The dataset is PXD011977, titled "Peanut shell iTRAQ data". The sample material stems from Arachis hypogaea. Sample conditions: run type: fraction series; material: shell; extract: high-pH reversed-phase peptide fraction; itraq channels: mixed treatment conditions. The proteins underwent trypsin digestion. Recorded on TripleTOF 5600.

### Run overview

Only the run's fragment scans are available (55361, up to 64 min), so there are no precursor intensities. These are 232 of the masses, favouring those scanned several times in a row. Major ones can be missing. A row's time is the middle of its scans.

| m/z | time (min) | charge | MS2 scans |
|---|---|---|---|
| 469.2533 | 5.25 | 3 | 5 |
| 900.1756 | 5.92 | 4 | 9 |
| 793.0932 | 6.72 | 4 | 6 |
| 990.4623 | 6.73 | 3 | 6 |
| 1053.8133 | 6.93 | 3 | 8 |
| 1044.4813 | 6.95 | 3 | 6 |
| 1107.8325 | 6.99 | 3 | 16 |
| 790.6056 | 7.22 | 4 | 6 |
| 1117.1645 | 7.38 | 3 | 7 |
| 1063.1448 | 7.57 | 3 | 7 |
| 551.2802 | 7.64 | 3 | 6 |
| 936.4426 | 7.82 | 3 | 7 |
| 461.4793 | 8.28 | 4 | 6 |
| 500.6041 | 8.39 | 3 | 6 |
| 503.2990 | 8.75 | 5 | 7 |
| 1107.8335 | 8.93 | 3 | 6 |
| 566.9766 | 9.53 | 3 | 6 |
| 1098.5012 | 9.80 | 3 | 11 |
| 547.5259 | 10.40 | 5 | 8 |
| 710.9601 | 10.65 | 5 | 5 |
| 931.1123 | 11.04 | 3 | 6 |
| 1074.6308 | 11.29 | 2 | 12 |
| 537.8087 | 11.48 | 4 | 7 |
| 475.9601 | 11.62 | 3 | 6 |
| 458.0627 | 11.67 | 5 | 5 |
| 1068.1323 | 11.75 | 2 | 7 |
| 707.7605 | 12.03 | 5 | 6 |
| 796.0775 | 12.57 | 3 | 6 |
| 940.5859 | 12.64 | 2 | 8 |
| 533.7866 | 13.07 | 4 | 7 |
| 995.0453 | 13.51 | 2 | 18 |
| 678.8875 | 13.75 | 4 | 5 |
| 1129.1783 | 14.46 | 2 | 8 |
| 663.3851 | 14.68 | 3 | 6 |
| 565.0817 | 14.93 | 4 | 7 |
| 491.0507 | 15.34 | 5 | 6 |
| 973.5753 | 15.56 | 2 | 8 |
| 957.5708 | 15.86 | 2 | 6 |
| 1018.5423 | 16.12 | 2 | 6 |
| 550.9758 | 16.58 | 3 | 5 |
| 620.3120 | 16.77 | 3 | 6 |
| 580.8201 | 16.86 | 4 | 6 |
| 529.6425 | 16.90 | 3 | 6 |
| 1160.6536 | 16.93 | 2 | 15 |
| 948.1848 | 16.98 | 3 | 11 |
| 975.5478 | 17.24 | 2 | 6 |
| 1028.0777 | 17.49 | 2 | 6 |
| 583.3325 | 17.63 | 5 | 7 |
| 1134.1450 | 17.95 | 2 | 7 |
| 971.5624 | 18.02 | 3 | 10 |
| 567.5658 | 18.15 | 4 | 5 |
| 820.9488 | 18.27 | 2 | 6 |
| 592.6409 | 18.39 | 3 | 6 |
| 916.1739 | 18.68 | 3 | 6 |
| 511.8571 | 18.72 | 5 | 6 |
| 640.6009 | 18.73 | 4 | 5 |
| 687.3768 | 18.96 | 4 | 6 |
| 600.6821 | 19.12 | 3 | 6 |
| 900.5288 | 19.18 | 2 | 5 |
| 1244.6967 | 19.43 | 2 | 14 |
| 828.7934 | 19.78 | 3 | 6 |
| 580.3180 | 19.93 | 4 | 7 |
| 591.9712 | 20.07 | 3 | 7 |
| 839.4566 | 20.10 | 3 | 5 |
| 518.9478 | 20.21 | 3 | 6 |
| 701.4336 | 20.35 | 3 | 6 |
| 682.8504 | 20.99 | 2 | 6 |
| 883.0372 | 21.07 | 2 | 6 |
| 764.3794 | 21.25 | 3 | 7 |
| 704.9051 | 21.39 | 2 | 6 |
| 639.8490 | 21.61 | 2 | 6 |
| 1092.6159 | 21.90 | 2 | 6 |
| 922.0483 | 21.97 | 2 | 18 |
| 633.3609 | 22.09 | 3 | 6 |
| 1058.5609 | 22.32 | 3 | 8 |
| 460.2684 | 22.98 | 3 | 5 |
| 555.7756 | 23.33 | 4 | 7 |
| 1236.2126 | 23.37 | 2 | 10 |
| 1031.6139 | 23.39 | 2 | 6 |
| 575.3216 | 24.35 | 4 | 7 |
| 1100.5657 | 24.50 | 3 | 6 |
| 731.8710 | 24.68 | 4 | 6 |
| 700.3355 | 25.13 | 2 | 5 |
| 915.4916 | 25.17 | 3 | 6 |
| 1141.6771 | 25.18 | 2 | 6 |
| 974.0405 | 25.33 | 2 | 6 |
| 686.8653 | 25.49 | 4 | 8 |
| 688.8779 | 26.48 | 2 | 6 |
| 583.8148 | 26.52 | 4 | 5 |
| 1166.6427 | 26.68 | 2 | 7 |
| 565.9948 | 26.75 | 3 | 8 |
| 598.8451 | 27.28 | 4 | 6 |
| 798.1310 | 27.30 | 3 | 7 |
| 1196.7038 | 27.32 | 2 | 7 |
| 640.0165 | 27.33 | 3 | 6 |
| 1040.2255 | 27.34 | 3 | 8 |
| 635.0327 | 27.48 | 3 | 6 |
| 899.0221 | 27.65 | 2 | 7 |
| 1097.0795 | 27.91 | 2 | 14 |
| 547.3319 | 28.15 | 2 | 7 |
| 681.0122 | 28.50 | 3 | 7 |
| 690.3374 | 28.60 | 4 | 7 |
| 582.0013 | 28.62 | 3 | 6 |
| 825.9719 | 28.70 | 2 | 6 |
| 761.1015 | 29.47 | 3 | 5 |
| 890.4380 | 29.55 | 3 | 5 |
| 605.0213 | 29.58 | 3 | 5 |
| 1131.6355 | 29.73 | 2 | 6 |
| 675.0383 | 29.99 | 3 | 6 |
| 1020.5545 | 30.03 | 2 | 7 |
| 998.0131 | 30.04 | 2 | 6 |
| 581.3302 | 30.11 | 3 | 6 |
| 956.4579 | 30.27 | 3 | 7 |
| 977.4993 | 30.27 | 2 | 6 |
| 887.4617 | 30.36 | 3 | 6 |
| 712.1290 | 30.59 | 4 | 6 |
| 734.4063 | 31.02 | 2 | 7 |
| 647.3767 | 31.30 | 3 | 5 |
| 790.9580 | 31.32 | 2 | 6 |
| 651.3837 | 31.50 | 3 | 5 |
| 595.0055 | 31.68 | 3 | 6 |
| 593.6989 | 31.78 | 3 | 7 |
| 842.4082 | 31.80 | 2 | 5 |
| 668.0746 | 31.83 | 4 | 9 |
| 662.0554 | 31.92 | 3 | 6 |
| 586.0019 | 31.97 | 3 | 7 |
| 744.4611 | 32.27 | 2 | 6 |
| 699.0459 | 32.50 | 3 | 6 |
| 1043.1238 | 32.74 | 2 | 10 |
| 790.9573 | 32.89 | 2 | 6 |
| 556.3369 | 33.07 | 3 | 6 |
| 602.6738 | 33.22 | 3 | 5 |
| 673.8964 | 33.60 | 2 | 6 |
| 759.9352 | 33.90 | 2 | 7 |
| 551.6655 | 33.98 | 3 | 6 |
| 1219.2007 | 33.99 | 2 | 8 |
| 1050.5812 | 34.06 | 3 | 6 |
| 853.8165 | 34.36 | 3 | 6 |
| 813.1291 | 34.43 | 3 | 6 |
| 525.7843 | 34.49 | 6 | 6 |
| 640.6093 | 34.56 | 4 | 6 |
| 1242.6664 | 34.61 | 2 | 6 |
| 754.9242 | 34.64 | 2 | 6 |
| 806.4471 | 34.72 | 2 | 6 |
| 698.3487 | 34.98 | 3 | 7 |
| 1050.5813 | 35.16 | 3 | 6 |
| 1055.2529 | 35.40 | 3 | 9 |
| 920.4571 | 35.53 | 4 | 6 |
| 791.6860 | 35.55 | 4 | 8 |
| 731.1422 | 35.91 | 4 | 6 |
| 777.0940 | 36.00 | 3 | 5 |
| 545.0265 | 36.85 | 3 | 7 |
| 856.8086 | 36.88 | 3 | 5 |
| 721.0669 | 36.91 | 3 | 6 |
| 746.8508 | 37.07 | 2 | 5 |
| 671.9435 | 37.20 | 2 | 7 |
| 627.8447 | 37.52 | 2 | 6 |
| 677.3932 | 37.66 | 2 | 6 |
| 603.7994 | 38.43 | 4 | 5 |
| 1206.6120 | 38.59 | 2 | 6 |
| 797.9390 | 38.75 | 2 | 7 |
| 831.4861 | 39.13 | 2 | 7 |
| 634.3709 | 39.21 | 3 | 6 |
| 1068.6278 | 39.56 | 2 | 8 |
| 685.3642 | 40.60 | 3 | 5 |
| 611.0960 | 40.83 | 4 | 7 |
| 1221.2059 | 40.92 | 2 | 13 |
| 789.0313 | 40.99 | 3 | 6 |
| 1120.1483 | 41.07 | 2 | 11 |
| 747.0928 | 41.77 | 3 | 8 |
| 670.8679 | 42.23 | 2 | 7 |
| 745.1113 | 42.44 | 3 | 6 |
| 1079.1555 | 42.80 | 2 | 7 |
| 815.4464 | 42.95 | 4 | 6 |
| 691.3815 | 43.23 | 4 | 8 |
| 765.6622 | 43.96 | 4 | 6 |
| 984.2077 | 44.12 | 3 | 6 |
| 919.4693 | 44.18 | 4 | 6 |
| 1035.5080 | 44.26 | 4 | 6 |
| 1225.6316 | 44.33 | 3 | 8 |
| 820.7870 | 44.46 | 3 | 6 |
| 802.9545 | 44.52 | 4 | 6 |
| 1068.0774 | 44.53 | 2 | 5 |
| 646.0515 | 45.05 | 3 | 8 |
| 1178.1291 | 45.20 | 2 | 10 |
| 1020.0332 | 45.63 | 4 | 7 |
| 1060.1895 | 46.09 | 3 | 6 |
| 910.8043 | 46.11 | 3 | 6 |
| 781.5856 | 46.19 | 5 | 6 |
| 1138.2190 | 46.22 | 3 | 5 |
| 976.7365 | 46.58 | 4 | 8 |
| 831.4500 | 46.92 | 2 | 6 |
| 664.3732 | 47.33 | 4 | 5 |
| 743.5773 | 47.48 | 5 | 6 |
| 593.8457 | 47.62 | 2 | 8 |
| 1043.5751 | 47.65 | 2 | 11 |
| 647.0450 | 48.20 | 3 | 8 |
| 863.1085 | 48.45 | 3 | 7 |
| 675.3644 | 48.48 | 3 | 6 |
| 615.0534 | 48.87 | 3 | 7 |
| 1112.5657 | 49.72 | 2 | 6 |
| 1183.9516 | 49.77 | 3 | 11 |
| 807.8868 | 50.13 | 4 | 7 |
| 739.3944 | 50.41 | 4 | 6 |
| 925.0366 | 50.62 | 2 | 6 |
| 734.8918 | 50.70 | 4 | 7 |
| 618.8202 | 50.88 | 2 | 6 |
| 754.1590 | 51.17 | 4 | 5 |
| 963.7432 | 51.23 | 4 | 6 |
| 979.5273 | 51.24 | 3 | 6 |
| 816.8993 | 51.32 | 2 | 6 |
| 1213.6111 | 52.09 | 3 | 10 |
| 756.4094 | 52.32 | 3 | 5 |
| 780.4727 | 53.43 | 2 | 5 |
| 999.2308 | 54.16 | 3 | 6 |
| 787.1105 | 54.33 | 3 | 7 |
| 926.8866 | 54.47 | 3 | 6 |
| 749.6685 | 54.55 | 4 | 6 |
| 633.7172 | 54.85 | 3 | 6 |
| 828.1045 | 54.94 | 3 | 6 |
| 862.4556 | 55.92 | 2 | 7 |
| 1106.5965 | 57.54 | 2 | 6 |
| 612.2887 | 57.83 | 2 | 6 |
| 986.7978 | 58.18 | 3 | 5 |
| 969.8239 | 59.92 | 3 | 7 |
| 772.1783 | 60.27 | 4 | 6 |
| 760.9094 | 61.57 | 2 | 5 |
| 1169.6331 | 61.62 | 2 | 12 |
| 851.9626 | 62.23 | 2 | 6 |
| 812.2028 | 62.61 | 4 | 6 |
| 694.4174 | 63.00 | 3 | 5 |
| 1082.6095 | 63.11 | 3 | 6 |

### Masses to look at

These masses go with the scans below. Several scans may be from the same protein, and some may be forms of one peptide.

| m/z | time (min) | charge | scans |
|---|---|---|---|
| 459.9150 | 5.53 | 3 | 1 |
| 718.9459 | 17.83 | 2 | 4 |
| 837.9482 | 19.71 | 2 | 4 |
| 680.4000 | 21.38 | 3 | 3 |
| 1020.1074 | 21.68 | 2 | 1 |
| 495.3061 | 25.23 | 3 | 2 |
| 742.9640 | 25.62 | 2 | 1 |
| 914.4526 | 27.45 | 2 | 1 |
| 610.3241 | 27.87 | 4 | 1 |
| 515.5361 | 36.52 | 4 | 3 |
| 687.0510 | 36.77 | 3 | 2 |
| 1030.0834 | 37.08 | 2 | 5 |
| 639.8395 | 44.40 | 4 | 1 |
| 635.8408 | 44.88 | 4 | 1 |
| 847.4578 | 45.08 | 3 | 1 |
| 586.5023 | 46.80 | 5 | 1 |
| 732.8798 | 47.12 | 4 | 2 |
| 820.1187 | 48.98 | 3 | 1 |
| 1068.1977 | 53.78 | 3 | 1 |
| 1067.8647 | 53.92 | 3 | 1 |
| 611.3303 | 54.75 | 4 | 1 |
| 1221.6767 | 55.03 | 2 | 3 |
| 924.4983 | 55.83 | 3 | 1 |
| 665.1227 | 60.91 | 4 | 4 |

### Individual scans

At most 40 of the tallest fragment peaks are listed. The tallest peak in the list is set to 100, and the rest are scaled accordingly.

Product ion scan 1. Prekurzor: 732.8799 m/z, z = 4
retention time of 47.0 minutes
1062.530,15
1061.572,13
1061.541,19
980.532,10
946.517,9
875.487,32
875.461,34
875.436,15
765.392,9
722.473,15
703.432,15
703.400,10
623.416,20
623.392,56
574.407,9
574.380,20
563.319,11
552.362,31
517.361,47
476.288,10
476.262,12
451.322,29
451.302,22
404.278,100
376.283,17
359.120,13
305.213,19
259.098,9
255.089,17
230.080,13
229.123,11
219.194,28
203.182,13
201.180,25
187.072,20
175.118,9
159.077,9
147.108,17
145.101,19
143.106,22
Fragment assignments:
m/z 451.322: y1
m/z 552.362: y2
m/z 623.392: y3
m/z 722.473: y4
m/z 404.278: b1
m/z 517.361: b2
m/z 574.380: b3
m/z 703.432: b4
m/z 875.487: b6
m/z 946.517: b7
m/z 1061.541: b8
m/z 376.283: a1
m/z 159.077: int. AS
m/z 187.072: int. GE
m/z 359.120: int. GEGD
m/z 305.213: intact tag
Top candidate: (itraq8)-VLGEGDADASDSMNDILAQVATK(itraq8) - 0.99

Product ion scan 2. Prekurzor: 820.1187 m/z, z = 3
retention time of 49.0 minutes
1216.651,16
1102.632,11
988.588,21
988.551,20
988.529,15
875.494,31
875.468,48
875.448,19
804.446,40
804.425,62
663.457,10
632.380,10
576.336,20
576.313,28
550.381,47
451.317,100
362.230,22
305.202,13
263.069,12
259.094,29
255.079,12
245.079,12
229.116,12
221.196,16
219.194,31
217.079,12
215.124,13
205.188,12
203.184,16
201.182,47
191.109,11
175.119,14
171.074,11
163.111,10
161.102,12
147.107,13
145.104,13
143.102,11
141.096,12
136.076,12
Fragment assignments:
m/z 451.317: y1
m/z 550.381: y2
m/z 663.457: y3
m/z 362.230: b1
m/z 576.336: b3
m/z 804.446: b5
m/z 875.468: b6
m/z 988.551: b7
m/z 1216.651: b9
Top candidate: (itraq8)-GVDLDALLDM(ox)STDELVK(itraq8) - 0.99

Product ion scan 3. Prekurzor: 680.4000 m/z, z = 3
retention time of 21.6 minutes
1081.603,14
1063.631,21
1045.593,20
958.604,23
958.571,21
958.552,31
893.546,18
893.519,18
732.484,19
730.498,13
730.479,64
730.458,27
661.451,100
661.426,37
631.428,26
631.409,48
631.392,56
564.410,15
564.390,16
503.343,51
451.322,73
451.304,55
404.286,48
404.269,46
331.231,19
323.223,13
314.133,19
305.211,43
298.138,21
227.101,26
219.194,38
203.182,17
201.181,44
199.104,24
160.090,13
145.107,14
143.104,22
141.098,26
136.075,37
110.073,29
Fragment assignments:
m/z 451.322: y1
m/z 564.410: y2
m/z 661.451: y3
m/z 331.231: y3++
m/z 732.484: y4
m/z 958.571: y6
m/z 404.286: b1
m/z 503.343: b2
m/z 631.409: b3
m/z 730.479: b4
m/z 893.546: b5
m/z 1081.603: b7
m/z 227.101: int. PE
m/z 298.138: int. PEA
m/z 314.133: int. SPE
m/z 136.075: imm(Y)
m/z 305.211: intact tag
Top candidate: (itraq8)-VVQVYTSPEAPLK(itraq8) - 0.99

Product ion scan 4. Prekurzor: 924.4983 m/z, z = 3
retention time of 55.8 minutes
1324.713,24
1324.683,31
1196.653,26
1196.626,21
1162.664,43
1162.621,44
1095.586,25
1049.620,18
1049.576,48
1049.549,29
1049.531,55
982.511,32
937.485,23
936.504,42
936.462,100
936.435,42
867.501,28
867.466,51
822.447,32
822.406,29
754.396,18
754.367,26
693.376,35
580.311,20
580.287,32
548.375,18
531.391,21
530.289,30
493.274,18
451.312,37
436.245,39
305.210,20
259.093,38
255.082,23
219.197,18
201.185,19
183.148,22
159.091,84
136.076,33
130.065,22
Fragment assignments:
m/z 754.396: y6
m/z 867.466: y7
m/z 982.511: y8
m/z 1095.586: y9
m/z 1196.626: y10
m/z 1324.683: y11
m/z 436.245: b1
m/z 493.274: b2
m/z 580.311: b3
m/z 822.447: b5
m/z 936.462: b6
m/z 1049.549: b7
m/z 1162.664: b8
m/z 159.091: imm(W)
m/z 305.210: intact tag
Top candidate: (itraq8)-MGSIENLLWVQTLDLSHNQLR - 0.99

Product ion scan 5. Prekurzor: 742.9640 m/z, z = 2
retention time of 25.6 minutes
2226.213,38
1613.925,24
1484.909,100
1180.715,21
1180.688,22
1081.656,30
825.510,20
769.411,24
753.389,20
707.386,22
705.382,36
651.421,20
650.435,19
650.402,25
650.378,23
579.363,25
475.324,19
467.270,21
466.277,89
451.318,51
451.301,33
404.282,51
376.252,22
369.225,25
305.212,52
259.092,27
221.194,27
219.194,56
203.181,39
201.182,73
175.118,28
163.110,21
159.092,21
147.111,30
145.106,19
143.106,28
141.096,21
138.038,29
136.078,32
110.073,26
Fragment assignments: none
Top candidate: no confident match

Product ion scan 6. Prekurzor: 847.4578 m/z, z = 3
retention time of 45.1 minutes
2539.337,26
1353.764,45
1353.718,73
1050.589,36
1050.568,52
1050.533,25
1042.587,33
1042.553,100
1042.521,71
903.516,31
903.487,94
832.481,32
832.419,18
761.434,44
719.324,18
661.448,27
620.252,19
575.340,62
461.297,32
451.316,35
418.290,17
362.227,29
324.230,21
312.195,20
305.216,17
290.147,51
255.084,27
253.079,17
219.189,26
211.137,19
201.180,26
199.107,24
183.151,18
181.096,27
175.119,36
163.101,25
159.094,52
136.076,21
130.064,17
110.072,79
Fragment assignments:
m/z 175.119: y1
m/z 290.147: y2
m/z 620.252: y6
m/z 719.324: y7
m/z 832.419: y8
m/z 1042.553: y10
m/z 1353.718: y13
m/z 362.227: b1
m/z 461.297: b2
m/z 575.340: b3
m/z 761.434: b4
m/z 903.487: b6
m/z 1050.568: b7
m/z 181.096: int. PT-H2O
m/z 199.107: int. PT
m/z 110.072: imm(H)
m/z 159.094: imm(W)
Top candidate: (itraq8)-GVNWAAFHPTLPLIVSGADDR - 0.99

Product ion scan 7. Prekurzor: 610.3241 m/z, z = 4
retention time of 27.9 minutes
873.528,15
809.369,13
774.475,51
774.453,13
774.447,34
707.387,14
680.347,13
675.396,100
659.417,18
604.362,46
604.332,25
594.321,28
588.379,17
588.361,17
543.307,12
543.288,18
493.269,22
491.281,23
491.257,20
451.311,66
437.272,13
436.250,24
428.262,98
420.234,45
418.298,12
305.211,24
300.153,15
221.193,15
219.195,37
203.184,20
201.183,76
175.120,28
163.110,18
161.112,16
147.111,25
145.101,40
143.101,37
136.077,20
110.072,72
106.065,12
Fragment assignments:
m/z 175.120: y1
m/z 428.262: y4
m/z 543.288: y5
m/z 680.347: y6
m/z 436.250: b1
m/z 493.269: b2
m/z 594.321: b3
m/z 110.072: imm(H)
m/z 305.211: intact tag
Top candidate: (itraq8)-MGTLIDK(itraq8)FDEHDGPVR - 0.90
Looks chimeric with: (itraq8)-DALAVVAEVAHK(itraq8), charge 3, m/z 611.03; its peaks: y2 588.379, b3 604.362, y3 659.417, b4 675.396, b6 873.528

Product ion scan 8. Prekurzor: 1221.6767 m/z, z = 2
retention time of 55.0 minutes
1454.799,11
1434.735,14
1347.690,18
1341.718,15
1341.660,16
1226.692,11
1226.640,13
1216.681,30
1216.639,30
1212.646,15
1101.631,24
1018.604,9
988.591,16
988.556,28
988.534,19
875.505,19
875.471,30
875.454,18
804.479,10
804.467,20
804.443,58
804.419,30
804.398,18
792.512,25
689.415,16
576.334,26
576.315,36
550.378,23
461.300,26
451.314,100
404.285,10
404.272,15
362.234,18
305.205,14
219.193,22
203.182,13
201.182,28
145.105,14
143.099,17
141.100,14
Compared with scan 2, the neutral mass is about 16.00 Da lighter. Recurring here: that scan's b1, b3, b5, b6, b7, y1 and y2.
Fragment assignments:
m/z 451.314: y1
m/z 550.378: y2
m/z 792.512: y4
m/z 1226.640: y8
m/z 1341.660: y9
m/z 1454.799: y10
m/z 362.234: b1
m/z 461.300: b2
m/z 576.334: b3
m/z 689.415: b4
m/z 804.443: b5
m/z 875.471: b6
m/z 988.556: b7
m/z 1101.631: b8
m/z 1216.681: b9
m/z 1347.690: b10
m/z 1434.735: b11
m/z 1212.646: parent-H2O++
Top candidate: (itraq8)-GVDLDALLDMSTDELVK(itraq8) - 0.99

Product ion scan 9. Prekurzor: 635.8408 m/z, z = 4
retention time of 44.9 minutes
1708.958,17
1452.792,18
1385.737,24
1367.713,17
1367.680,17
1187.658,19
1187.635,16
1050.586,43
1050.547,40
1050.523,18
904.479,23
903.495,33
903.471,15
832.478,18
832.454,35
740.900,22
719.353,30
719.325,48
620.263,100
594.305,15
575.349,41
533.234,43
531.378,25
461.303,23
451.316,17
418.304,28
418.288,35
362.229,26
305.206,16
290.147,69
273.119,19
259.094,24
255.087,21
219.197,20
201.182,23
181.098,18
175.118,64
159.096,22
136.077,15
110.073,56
The same neutral mass as scan 6, in a different charge state and at about the same time. Recurring here: that scan's b2, b3, b6, b7, y1, y2, y6 and y7.
Fragment assignments:
m/z 175.118: y1
m/z 290.147: y2
m/z 533.234: y5
m/z 620.263: y6
m/z 719.325: y7
m/z 362.229: b1
m/z 461.303: b2
m/z 575.349: b3
m/z 832.454: b5
m/z 903.495: b6
m/z 1050.586: b7
m/z 1187.635: b8
m/z 594.305: b8++
m/z 1385.737: b10
m/z 1708.958: b13
m/z 273.119: y2-NH3
m/z 1367.713: b10-H2O
m/z 740.900: b11-H2O++
m/z 110.073: imm(H)
Top candidate: (itraq8)-GVNWAAFHPTLPLIVSGADDR - 0.99

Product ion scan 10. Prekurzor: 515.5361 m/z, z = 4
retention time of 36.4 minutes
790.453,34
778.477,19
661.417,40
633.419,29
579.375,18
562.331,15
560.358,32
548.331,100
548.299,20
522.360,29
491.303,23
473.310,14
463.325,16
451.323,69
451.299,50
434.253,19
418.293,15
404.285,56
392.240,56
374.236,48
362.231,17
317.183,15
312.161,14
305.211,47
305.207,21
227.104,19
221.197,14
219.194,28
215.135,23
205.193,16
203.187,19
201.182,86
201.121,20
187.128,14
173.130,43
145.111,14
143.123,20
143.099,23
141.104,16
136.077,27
Fragment assignments:
m/z 451.323: y1
m/z 579.375: y2
m/z 392.240: b1
m/z 548.331: b3
m/z 661.417: b4
m/z 790.453: b5
m/z 473.310: b2-H2O
m/z 463.325: a2
m/z 633.419: a4
m/z 305.211: intact tag
Top candidate: (itraq8)-SVGIELSLDDFQK(itraq8) - 0.99

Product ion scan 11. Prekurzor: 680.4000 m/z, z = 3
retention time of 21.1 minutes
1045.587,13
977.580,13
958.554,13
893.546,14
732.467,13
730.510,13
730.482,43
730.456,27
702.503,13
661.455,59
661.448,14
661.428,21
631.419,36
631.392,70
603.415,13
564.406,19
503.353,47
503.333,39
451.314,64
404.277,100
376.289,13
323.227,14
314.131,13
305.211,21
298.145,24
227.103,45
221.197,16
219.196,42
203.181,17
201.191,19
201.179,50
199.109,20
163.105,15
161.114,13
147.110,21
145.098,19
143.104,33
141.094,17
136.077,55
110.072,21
The same precursor as scan 3. Shared peaks include scan 3's b1, b2, b3, b4, b5, y1, y2 and y3.
Fragment assignments:
m/z 451.314: y1
m/z 564.406: y2
m/z 661.455: y3
m/z 404.277: b1
m/z 503.353: b2
m/z 631.419: b3
m/z 730.482: b4
m/z 893.546: b5
m/z 977.580: b6-NH3
m/z 376.289: a1
m/z 603.415: a3
m/z 199.109: int. PE-CO
m/z 227.103: int. PE
m/z 136.077: imm(Y)
Top candidate: (itraq8)-VVQVYTSPEAPLK(itraq8) - 0.99

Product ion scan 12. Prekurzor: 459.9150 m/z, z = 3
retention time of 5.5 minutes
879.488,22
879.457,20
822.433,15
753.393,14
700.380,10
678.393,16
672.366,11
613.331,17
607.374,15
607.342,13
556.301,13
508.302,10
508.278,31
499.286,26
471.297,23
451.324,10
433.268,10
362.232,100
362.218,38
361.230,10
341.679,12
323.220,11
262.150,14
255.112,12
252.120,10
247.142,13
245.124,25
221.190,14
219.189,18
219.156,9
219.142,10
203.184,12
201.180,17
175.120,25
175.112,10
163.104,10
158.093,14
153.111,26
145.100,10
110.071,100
Fragment assignments:
m/z 175.120: y1
m/z 262.150: y2
m/z 508.278: y4
m/z 607.342: y5
m/z 678.393: y6
m/z 822.433: y8
m/z 879.457: y9
m/z 362.232: b1
m/z 499.286: b2
m/z 556.301: b3
m/z 613.331: b4
m/z 700.380: b5
m/z 158.093: y1-NH3
m/z 245.124: y2-NH3
m/z 341.679: b5-H2O++
m/z 753.393: b6-H2O
m/z 471.297: a2
m/z 672.366: a5
m/z 247.142: int. VF
m/z 110.071: imm(H)
Top candidate: (itraq8)-GHGGSAVFVSR - 0.99

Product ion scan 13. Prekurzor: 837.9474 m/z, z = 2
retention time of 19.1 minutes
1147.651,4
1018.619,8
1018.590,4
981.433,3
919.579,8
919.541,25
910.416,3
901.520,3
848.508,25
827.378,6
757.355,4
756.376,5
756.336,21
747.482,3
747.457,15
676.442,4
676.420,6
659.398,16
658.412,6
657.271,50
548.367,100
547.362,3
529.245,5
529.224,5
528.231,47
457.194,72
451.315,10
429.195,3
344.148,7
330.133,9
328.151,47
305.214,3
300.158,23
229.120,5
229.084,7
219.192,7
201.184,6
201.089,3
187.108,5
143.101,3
Fragment assignments:
m/z 451.315: y1
m/z 548.367: y2
m/z 676.420: y3
m/z 747.457: y4
m/z 848.508: y5
m/z 919.541: y6
m/z 1018.619: y7
m/z 1147.651: y8
m/z 229.084: b2
m/z 328.151: b3
m/z 457.194: b4
m/z 528.231: b5
m/z 657.271: b6
m/z 756.336: b7
m/z 827.378: b8
m/z 658.412: y3-H2O
m/z 659.398: y3-NH3
m/z 901.520: y6-H2O
m/z 910.416: b9-H2O
m/z 981.433: b10-H2O
m/z 201.089: a2
m/z 300.158: a3
m/z 429.195: a4
Top candidate: (ac)-ADVEAEVATAQPK(itraq8) - 0.99

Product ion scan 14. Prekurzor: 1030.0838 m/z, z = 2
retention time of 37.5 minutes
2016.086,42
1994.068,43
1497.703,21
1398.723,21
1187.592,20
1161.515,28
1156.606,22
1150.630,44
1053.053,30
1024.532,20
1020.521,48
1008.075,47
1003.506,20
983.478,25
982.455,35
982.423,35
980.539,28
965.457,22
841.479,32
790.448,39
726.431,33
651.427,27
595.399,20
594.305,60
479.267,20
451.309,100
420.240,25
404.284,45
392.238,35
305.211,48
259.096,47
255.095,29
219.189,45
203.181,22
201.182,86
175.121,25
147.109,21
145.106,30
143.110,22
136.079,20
Fragment assignments:
m/z 451.309: y1
m/z 726.431: y3
m/z 841.479: y4
m/z 1156.606: y7
m/z 1398.723: y9
m/z 392.238: b1
m/z 790.448: b5
Top candidate: (itraq8)-SVGIELSLDDFQK(itraq8) - 0.90

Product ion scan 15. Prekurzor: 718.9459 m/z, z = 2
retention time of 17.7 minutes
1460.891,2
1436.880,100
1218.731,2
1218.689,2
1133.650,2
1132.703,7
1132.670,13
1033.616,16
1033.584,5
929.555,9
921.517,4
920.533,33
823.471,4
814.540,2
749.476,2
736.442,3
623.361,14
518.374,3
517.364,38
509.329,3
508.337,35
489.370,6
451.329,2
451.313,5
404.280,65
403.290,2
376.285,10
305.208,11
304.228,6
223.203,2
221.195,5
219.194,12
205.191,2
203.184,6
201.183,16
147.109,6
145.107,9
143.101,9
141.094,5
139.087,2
Fragment assignments:
m/z 451.313: y1
m/z 508.337: y2
m/z 749.476: y5
m/z 920.533: y7
m/z 1033.616: y8
m/z 404.280: b1
m/z 517.364: b2
m/z 929.555: b7
m/z 376.285: a1
m/z 489.370: a2
m/z 305.208: intact tag
Top candidate: (itraq8)-VIGNGAIGK(itraq8) - 0.65

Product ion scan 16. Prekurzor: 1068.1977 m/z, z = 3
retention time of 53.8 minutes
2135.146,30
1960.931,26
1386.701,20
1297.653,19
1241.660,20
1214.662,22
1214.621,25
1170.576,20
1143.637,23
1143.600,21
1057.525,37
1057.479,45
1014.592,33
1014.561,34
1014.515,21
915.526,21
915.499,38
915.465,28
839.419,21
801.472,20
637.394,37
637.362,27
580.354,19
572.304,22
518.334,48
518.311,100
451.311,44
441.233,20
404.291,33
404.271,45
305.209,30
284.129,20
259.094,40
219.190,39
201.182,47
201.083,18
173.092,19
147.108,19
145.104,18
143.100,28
Fragment assignments:
m/z 451.311: y1
m/z 580.354: y2
m/z 637.394: y3
m/z 1057.525: y7
m/z 1170.576: y8
m/z 915.499: b5
m/z 1014.561: b6
m/z 1143.600: b7
m/z 1214.662: b8
m/z 1960.931: b15
m/z 305.209: intact tag
Top candidate: (itraq8)-VNPWNVEATAEAMNEAISMSDGEK(itraq8) at M+1 - 0.80; or (itraq8)-VNPWNVEATAEAMN(deam)EAISMSDGEK(itraq8) - 0.05

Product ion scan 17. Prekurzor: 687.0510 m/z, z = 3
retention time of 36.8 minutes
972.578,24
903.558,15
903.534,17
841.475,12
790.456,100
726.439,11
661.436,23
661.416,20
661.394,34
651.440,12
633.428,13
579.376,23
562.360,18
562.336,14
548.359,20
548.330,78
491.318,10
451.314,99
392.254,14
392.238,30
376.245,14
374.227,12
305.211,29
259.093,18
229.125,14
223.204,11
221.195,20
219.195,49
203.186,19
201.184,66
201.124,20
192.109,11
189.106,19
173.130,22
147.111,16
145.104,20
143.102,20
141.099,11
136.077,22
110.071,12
Same neutral mass as scan 10, in a different charge state and at about the same time. Recurring here: that scan's b1, b3, b4, b5, y1 and y2.
Fragment assignments:
m/z 451.314: y1
m/z 579.376: y2
m/z 726.439: y3
m/z 841.475: y4
m/z 392.238: b1
m/z 491.318: b2
m/z 548.330: b3
m/z 661.416: b4
m/z 790.456: b5
m/z 903.534: b6
m/z 562.360: y2-NH3
m/z 972.578: b7-H2O
m/z 305.211: intact tag
Top candidate: (itraq8)-SVGIELSLDDFQK(itraq8) - 0.99

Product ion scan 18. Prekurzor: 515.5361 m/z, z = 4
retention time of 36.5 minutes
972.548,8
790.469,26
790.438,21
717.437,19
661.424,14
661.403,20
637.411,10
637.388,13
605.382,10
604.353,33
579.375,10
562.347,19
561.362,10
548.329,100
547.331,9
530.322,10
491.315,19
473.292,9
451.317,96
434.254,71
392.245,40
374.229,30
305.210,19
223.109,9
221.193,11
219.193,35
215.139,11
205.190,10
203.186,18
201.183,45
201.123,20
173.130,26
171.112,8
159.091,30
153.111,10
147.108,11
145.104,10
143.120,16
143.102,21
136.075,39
Same precursor as scan 10 and at about the same time. The peaks in common include scan 10's b1, b3, b4, b5, y1 and y2.
Fragment assignments:
m/z 451.317: y1
m/z 579.375: y2
m/z 392.245: b1
m/z 491.315: b2
m/z 548.329: b3
m/z 661.424: b4
m/z 790.469: b5
m/z 562.347: y2-NH3
m/z 530.322: b3-H2O
m/z 972.548: b7-H2O
m/z 305.210: intact tag
Top candidate: (itraq8)-SVGIELSLDDFQK(itraq8) - 0.99

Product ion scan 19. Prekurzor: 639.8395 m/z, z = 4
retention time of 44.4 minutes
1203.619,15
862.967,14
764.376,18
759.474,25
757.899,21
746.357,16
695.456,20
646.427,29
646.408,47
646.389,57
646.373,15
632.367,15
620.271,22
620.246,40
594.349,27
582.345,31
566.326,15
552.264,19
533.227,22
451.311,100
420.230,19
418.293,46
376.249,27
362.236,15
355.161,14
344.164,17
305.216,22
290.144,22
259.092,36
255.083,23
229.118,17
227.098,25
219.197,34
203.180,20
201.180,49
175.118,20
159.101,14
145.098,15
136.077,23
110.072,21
Fragment assignments:
m/z 175.118: y1
m/z 290.144: y2
m/z 533.227: y5
m/z 620.271: y6
m/z 362.236: b1
m/z 1203.619: b8
m/z 757.899: b11++
m/z 862.967: b13++
m/z 110.072: imm(H)
Top candidate: (itraq8)-GVNWASFHPTLPLIVSGADDR - 0.90

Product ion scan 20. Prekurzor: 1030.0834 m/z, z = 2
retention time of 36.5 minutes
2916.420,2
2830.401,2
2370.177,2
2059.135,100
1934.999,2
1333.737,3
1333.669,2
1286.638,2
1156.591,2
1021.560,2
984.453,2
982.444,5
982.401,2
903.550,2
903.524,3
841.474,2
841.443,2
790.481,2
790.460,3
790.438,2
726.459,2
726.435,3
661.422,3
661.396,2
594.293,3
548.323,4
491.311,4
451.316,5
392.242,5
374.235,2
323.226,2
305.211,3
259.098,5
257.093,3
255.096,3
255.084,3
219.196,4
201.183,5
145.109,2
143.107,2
The same precursor as scan 14. The peaks in common include that scan's b1, b5, y1, y3 and y4.
Fragment assignments:
m/z 451.316: y1
m/z 726.435: y3
m/z 841.474: y4
m/z 392.242: b1
m/z 491.311: b2
m/z 661.422: b4
m/z 790.460: b5
m/z 903.550: b6
m/z 1333.737: b10
m/z 1021.560: parent-NH3++
m/z 305.211: intact tag
Top candidate: (itraq8)-SVGIELSLDDFQK(itraq8) - 0.99

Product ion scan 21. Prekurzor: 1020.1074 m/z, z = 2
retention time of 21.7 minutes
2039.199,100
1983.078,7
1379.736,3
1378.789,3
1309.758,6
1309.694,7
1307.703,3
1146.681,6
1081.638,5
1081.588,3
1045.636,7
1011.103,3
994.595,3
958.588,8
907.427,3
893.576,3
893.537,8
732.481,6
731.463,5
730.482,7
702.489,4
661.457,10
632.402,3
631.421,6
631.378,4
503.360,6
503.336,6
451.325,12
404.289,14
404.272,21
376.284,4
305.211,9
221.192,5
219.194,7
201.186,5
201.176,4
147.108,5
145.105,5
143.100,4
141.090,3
Same neutral mass as scan 3, at another charge and at about the same time. Recurring here: that scan's b1, b3, b4, b5, y1, y3, y4 and y6.
Fragment assignments:
m/z 451.325: y1
m/z 661.457: y3
m/z 732.481: y4
m/z 958.588: y6
m/z 1045.636: y7
m/z 1146.681: y8
m/z 1309.758: y9
m/z 404.289: b1
m/z 503.360: b2
m/z 631.421: b3
m/z 730.482: b4
m/z 893.537: b5
m/z 994.595: b6
m/z 1081.638: b7
m/z 1307.703: b9
m/z 376.284: a1
m/z 702.489: a4
m/z 1011.103: parent-H2O++
Top candidate: (itraq8)-VVQVYTSPEAPLK(itraq8) - 0.99

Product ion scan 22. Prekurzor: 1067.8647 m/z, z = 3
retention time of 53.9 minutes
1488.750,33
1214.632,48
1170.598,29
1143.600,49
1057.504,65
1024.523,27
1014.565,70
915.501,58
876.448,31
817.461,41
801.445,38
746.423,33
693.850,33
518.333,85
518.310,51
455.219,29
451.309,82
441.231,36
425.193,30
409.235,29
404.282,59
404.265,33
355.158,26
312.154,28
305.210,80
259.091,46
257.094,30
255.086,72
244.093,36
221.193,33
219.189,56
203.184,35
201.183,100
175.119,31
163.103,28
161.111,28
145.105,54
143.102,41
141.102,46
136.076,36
Fragment assignments:
m/z 1057.504: y7
m/z 1170.598: y8
m/z 404.282: b1
m/z 518.333: b2
m/z 801.445: b4
m/z 915.501: b5
m/z 1014.565: b6
m/z 1143.600: b7
m/z 1214.632: b8
m/z 305.210: intact tag
Top candidate: (itraq8)-VNPWNVEATAEAMNEAISMSDGEK(itraq8) - 0.90

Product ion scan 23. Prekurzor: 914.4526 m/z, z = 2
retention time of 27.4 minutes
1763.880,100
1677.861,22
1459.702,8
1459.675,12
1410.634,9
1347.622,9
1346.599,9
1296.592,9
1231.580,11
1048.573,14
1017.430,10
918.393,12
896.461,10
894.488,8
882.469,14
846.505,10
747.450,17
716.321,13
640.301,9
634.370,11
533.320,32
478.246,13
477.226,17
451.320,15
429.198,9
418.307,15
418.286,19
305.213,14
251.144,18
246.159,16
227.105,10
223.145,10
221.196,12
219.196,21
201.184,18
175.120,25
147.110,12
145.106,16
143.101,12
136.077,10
Fragment assignments:
m/z 175.120: y1
m/z 246.159: y2
m/z 533.320: b2
m/z 634.370: b3
m/z 747.450: b4
m/z 1048.573: b7
m/z 716.321: y6-CH4SO
m/z 1231.580: y11-CH4SO
m/z 1346.599: y12-CH4SO
m/z 305.213: intact tag
Top candidate: (itraq8)-IDTLVSDEEM(ox)EAR - 0.99

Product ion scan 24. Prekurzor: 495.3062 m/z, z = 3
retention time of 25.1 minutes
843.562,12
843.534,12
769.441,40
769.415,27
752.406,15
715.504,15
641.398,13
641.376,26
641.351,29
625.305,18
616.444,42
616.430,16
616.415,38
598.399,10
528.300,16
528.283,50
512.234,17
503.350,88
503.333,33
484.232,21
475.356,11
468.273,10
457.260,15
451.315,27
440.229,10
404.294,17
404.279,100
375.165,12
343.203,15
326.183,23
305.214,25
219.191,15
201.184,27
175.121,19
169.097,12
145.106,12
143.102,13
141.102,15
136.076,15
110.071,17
Fragment assignments:
m/z 175.121: y1
m/z 343.203: y3
m/z 457.260: y4
m/z 528.283: y5
m/z 641.376: y6
m/z 769.441: y7
m/z 404.279: b1
m/z 503.350: b2
m/z 616.430: b3
m/z 715.504: b4
m/z 843.562: b5
m/z 326.183: y3-NH3
m/z 440.229: y4-NH3
m/z 752.406: y7-NH3
m/z 475.356: a2
m/z 141.102: int. PA-CO
m/z 169.097: int. PA
m/z 305.214: intact tag
Top candidate: (itraq8)-VVLVQIANPAR - 0.99

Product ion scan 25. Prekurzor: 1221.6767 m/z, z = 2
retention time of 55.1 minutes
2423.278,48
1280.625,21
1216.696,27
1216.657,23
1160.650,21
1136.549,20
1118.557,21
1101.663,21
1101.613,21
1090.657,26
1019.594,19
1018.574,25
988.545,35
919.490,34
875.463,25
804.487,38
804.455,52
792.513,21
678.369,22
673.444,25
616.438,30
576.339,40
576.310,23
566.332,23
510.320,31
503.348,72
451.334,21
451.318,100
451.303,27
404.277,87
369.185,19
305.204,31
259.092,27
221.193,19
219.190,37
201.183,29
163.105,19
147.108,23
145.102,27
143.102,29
Same precursor as scan 8 and at about the same time. The peaks in common include that scan's b3, b5, b6, b7, b9, y1 and y4.
Fragment assignments:
m/z 451.318: y1
m/z 792.513: y4
m/z 576.339: b3
m/z 804.455: b5
m/z 875.463: b6
m/z 988.545: b7
m/z 1101.663: b8
m/z 1216.657: b9
Top candidate: (itraq8)-GVDLDALLDMSTDELVK(itraq8) - 0.98

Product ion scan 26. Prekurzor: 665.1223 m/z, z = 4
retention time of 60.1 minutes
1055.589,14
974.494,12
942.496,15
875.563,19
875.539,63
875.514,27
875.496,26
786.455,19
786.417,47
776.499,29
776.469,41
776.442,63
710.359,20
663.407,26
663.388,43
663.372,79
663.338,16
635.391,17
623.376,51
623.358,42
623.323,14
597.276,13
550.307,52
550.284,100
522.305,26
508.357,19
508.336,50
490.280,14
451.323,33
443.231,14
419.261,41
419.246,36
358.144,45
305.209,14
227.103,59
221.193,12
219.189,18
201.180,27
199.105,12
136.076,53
Fragment assignments:
m/z 451.323: y1
m/z 508.336: y2
m/z 623.358: y3
m/z 786.417: y4
m/z 1055.589: y7
m/z 419.261: b1
m/z 550.307: b2
m/z 663.388: b3
m/z 776.469: b4
m/z 875.539: b5
m/z 522.305: a2
m/z 635.391: a3
m/z 358.144: int. PEM
m/z 136.076: imm(Y)
Top candidate: (itraq8)-NMIIVPEMIGSIIGVYN(deam)GK(itraq8) - 0.98

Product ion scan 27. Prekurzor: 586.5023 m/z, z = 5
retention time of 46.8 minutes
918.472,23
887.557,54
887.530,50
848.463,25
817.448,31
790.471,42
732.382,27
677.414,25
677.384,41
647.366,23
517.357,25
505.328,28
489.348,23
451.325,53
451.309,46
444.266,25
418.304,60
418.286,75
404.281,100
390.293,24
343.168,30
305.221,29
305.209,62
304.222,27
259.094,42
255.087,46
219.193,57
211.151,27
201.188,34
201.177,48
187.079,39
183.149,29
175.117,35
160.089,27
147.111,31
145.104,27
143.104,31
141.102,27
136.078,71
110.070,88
Same neutral mass as scan 1, in a different charge state and at about the same time. The peaks in common include that scan's b1, b2 and y1.
Fragment assignments:
m/z 451.325: y1
m/z 404.281: b1
m/z 517.357: b2
Top candidate: (itraq8)-VLGEGDADASDSMNDILAQVATK(itraq8) - 0.60

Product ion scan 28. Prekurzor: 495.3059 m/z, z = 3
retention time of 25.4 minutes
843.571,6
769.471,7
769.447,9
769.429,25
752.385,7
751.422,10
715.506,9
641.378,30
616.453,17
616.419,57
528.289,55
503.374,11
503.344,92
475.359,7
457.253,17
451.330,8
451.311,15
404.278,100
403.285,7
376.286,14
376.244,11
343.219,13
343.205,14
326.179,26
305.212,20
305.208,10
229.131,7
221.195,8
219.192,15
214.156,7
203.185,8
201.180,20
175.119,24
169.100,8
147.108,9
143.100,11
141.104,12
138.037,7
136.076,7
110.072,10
The same precursor as scan 24 and at about the same time. Recurring here: scan 24's b4, b5, y1, y3, y4, y5, y6 and y7.
Fragment assignments:
m/z 175.119: y1
m/z 343.205: y3
m/z 457.253: y4
m/z 229.131: y4++
m/z 528.289: y5
m/z 641.378: y6
m/z 769.429: y7
m/z 404.278: b1
m/z 503.344: b2
m/z 715.506: b4
m/z 843.571: b5
m/z 326.179: y3-NH3
m/z 376.286: a1
m/z 475.359: a2
m/z 305.212: intact tag
Top candidate: (itraq8)-VVLVQIANPAR - 0.99

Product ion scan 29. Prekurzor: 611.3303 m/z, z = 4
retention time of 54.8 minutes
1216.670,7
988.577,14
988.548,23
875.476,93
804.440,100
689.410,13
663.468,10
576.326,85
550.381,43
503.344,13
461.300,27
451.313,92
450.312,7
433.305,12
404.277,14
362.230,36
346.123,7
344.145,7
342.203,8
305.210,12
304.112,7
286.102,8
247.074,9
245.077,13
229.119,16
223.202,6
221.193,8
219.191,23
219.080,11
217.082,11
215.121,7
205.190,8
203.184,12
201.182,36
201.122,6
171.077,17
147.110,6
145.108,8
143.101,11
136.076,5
The same neutral mass as scan 8, in a different charge state and at about the same time. Recurring here: that scan's b3, b4, b5, b6, b7, b9, y1 and y2.
Fragment assignments:
m/z 451.313: y1
m/z 550.381: y2
m/z 663.468: y3
m/z 362.230: b1
m/z 461.300: b2
m/z 576.326: b3
m/z 689.410: b4
m/z 804.440: b5
m/z 875.476: b6
m/z 988.548: b7
m/z 1216.670: b9
m/z 433.305: a2
m/z 201.122: int. DL-CO
m/z 217.082: int. TD
m/z 219.080: int. MS
m/z 229.119: int. DL
m/z 245.077: int. DE
m/z 247.074: int. DM
m/z 286.102: int. STD-H2O
m/z 304.112: int. STD
m/z 342.203: int. LLD
m/z 344.145: int. DLD
m/z 346.123: int. TDE
m/z 305.210: intact tag
Top candidate: (itraq8)-GVDLDALLDMSTDELVK(itraq8) - 0.99

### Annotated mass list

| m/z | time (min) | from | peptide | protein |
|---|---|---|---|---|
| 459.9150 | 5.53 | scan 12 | (itraq8)-GHGGSAVFVSR | Coatomer subunit alpha (A0A445BGN3) |
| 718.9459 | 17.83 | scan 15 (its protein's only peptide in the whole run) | (itraq8)-VIGNGAIGK(itraq8) (uncertain) | Uncharacterized protein (A0A444YR30), if the peptide is right (rests on one peptide) |
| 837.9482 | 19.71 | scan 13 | (ac)-ADVEAEVATAQPK(itraq8) | Protein FAR1-RELATED SEQUENCE (A0A445CKC1) |
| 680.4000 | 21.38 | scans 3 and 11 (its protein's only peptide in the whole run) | (itraq8)-VVQVYTSPEAPLK(itraq8) | NAD(P)-binding domain-containing protein (A0A445A9P7) (rests on one peptide) |
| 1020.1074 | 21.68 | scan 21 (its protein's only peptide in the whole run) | (itraq8)-VVQVYTSPEAPLK(itraq8) | NAD(P)-binding domain-containing protein (A0A445A9P7) (rests on one peptide) |
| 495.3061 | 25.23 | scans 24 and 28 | (itraq8)-VVLVQIANPAR | alpha,alpha-trehalose-phosphate synthase (UDP-forming) (A0A444ZUN3) |
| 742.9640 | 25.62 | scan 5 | unassigned | - |
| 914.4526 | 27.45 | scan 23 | (itraq8)-IDTLVSDEEM(ox)EAR | dihydroxy-acid dehydratase (A0A445DJW8) |
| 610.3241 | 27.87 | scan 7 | (itraq8)-MGTLIDK(itraq8)FDEHDGPVR | Coatomer subunit alpha (A0A445BGN3) |
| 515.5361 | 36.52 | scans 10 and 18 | (itraq8)-SVGIELSLDDFQK(itraq8) | dihydroxy-acid dehydratase (A0A445DJW8) |
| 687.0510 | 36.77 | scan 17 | (itraq8)-SVGIELSLDDFQK(itraq8) | dihydroxy-acid dehydratase (A0A445DJW8) |
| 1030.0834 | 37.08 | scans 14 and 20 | (itraq8)-SVGIELSLDDFQK(itraq8) | dihydroxy-acid dehydratase (A0A445DJW8) |
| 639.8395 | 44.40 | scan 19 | (itraq8)-GVNWASFHPTLPLIVSGADDR | Coatomer subunit alpha (A0A445BGN3) |
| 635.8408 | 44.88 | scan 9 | (itraq8)-GVNWAAFHPTLPLIVSGADDR | a variant or close relative of Coatomer subunit alpha (A0A445BGN3) |
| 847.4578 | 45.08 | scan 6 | (itraq8)-GVNWAAFHPTLPLIVSGADDR | a variant or close relative of Coatomer subunit alpha (A0A445BGN3) |
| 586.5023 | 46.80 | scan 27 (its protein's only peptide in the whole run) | (itraq8)-VLGEGDADASDSMNDILAQVATK(itraq8) (uncertain) | AP-1 complex subunit gamma (A0A444Z6Q3), if the peptide is right (rests on one peptide) |
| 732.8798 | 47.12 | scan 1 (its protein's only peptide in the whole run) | (itraq8)-VLGEGDADASDSMNDILAQVATK(itraq8) | AP-1 complex subunit gamma (A0A444Z6Q3) (rests on one peptide) |
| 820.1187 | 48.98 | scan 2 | (itraq8)-GVDLDALLDM(ox)STDELVK(itraq8) | Protein FAR1-RELATED SEQUENCE (A0A445CKC1) |
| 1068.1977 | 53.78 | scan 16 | (itraq8)-VNPWNVEATAEAMNEAISMSDGEK(itraq8) at M+1 (uncertain) | a variant or close relative of alpha,alpha-trehalose-phosphate synthase (UDP-forming) (A0A444ZUN3) |
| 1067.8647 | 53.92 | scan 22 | (itraq8)-VNPWNVEATAEAMNEAISMSDGEK(itraq8) | a variant or close relative of alpha,alpha-trehalose-phosphate synthase (UDP-forming) (A0A444ZUN3) |
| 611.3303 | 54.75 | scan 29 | (itraq8)-GVDLDALLDMSTDELVK(itraq8) | Protein FAR1-RELATED SEQUENCE (A0A445CKC1) |
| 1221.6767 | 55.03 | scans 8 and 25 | (itraq8)-GVDLDALLDMSTDELVK(itraq8) | Protein FAR1-RELATED SEQUENCE (A0A445CKC1) |
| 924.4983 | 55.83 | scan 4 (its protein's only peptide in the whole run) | (itraq8)-MGSIENLLWVQTLDLSHNQLR | Geranylgeranyl transferase type-2 subunit alpha (A0A444XFV8) (rests on one peptide) |
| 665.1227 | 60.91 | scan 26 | (itraq8)-NMIIVPEMIGSIIGVYN(deam)GK(itraq8) | Protein FAR1-RELATED SEQUENCE (A0A445CKC1) |

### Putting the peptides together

- Scans 2, 8, 13, 25, 26 and 29: 3 peptides of Protein FAR1-RELATED SEQUENCE (Ahy_A06g026381, A0A445CKC1). These scans cover residues 10-22, 33-49 and 96-114 of its 590 residues.
- Scans 6, 7, 9, 12 and 19: 4 peptides of Coatomer subunit alpha (Ahy_A09g042704, A0A445BGN3) or of its close relatives.
- Scans 10, 14, 17, 18, 20 and 23: 2 peptides of dihydroxy-acid dehydratase (Ahy_A04g021271, A0A445DJW8). These scans cover residues 332-344 and 560-572 of its 606 residues.
- Scans 16, 22, 24 and 28: 2 peptides of alpha,alpha-trehalose-phosphate synthase (UDP-forming) (Ahy_B03g062446, A0A444ZUN3) or of its close relatives.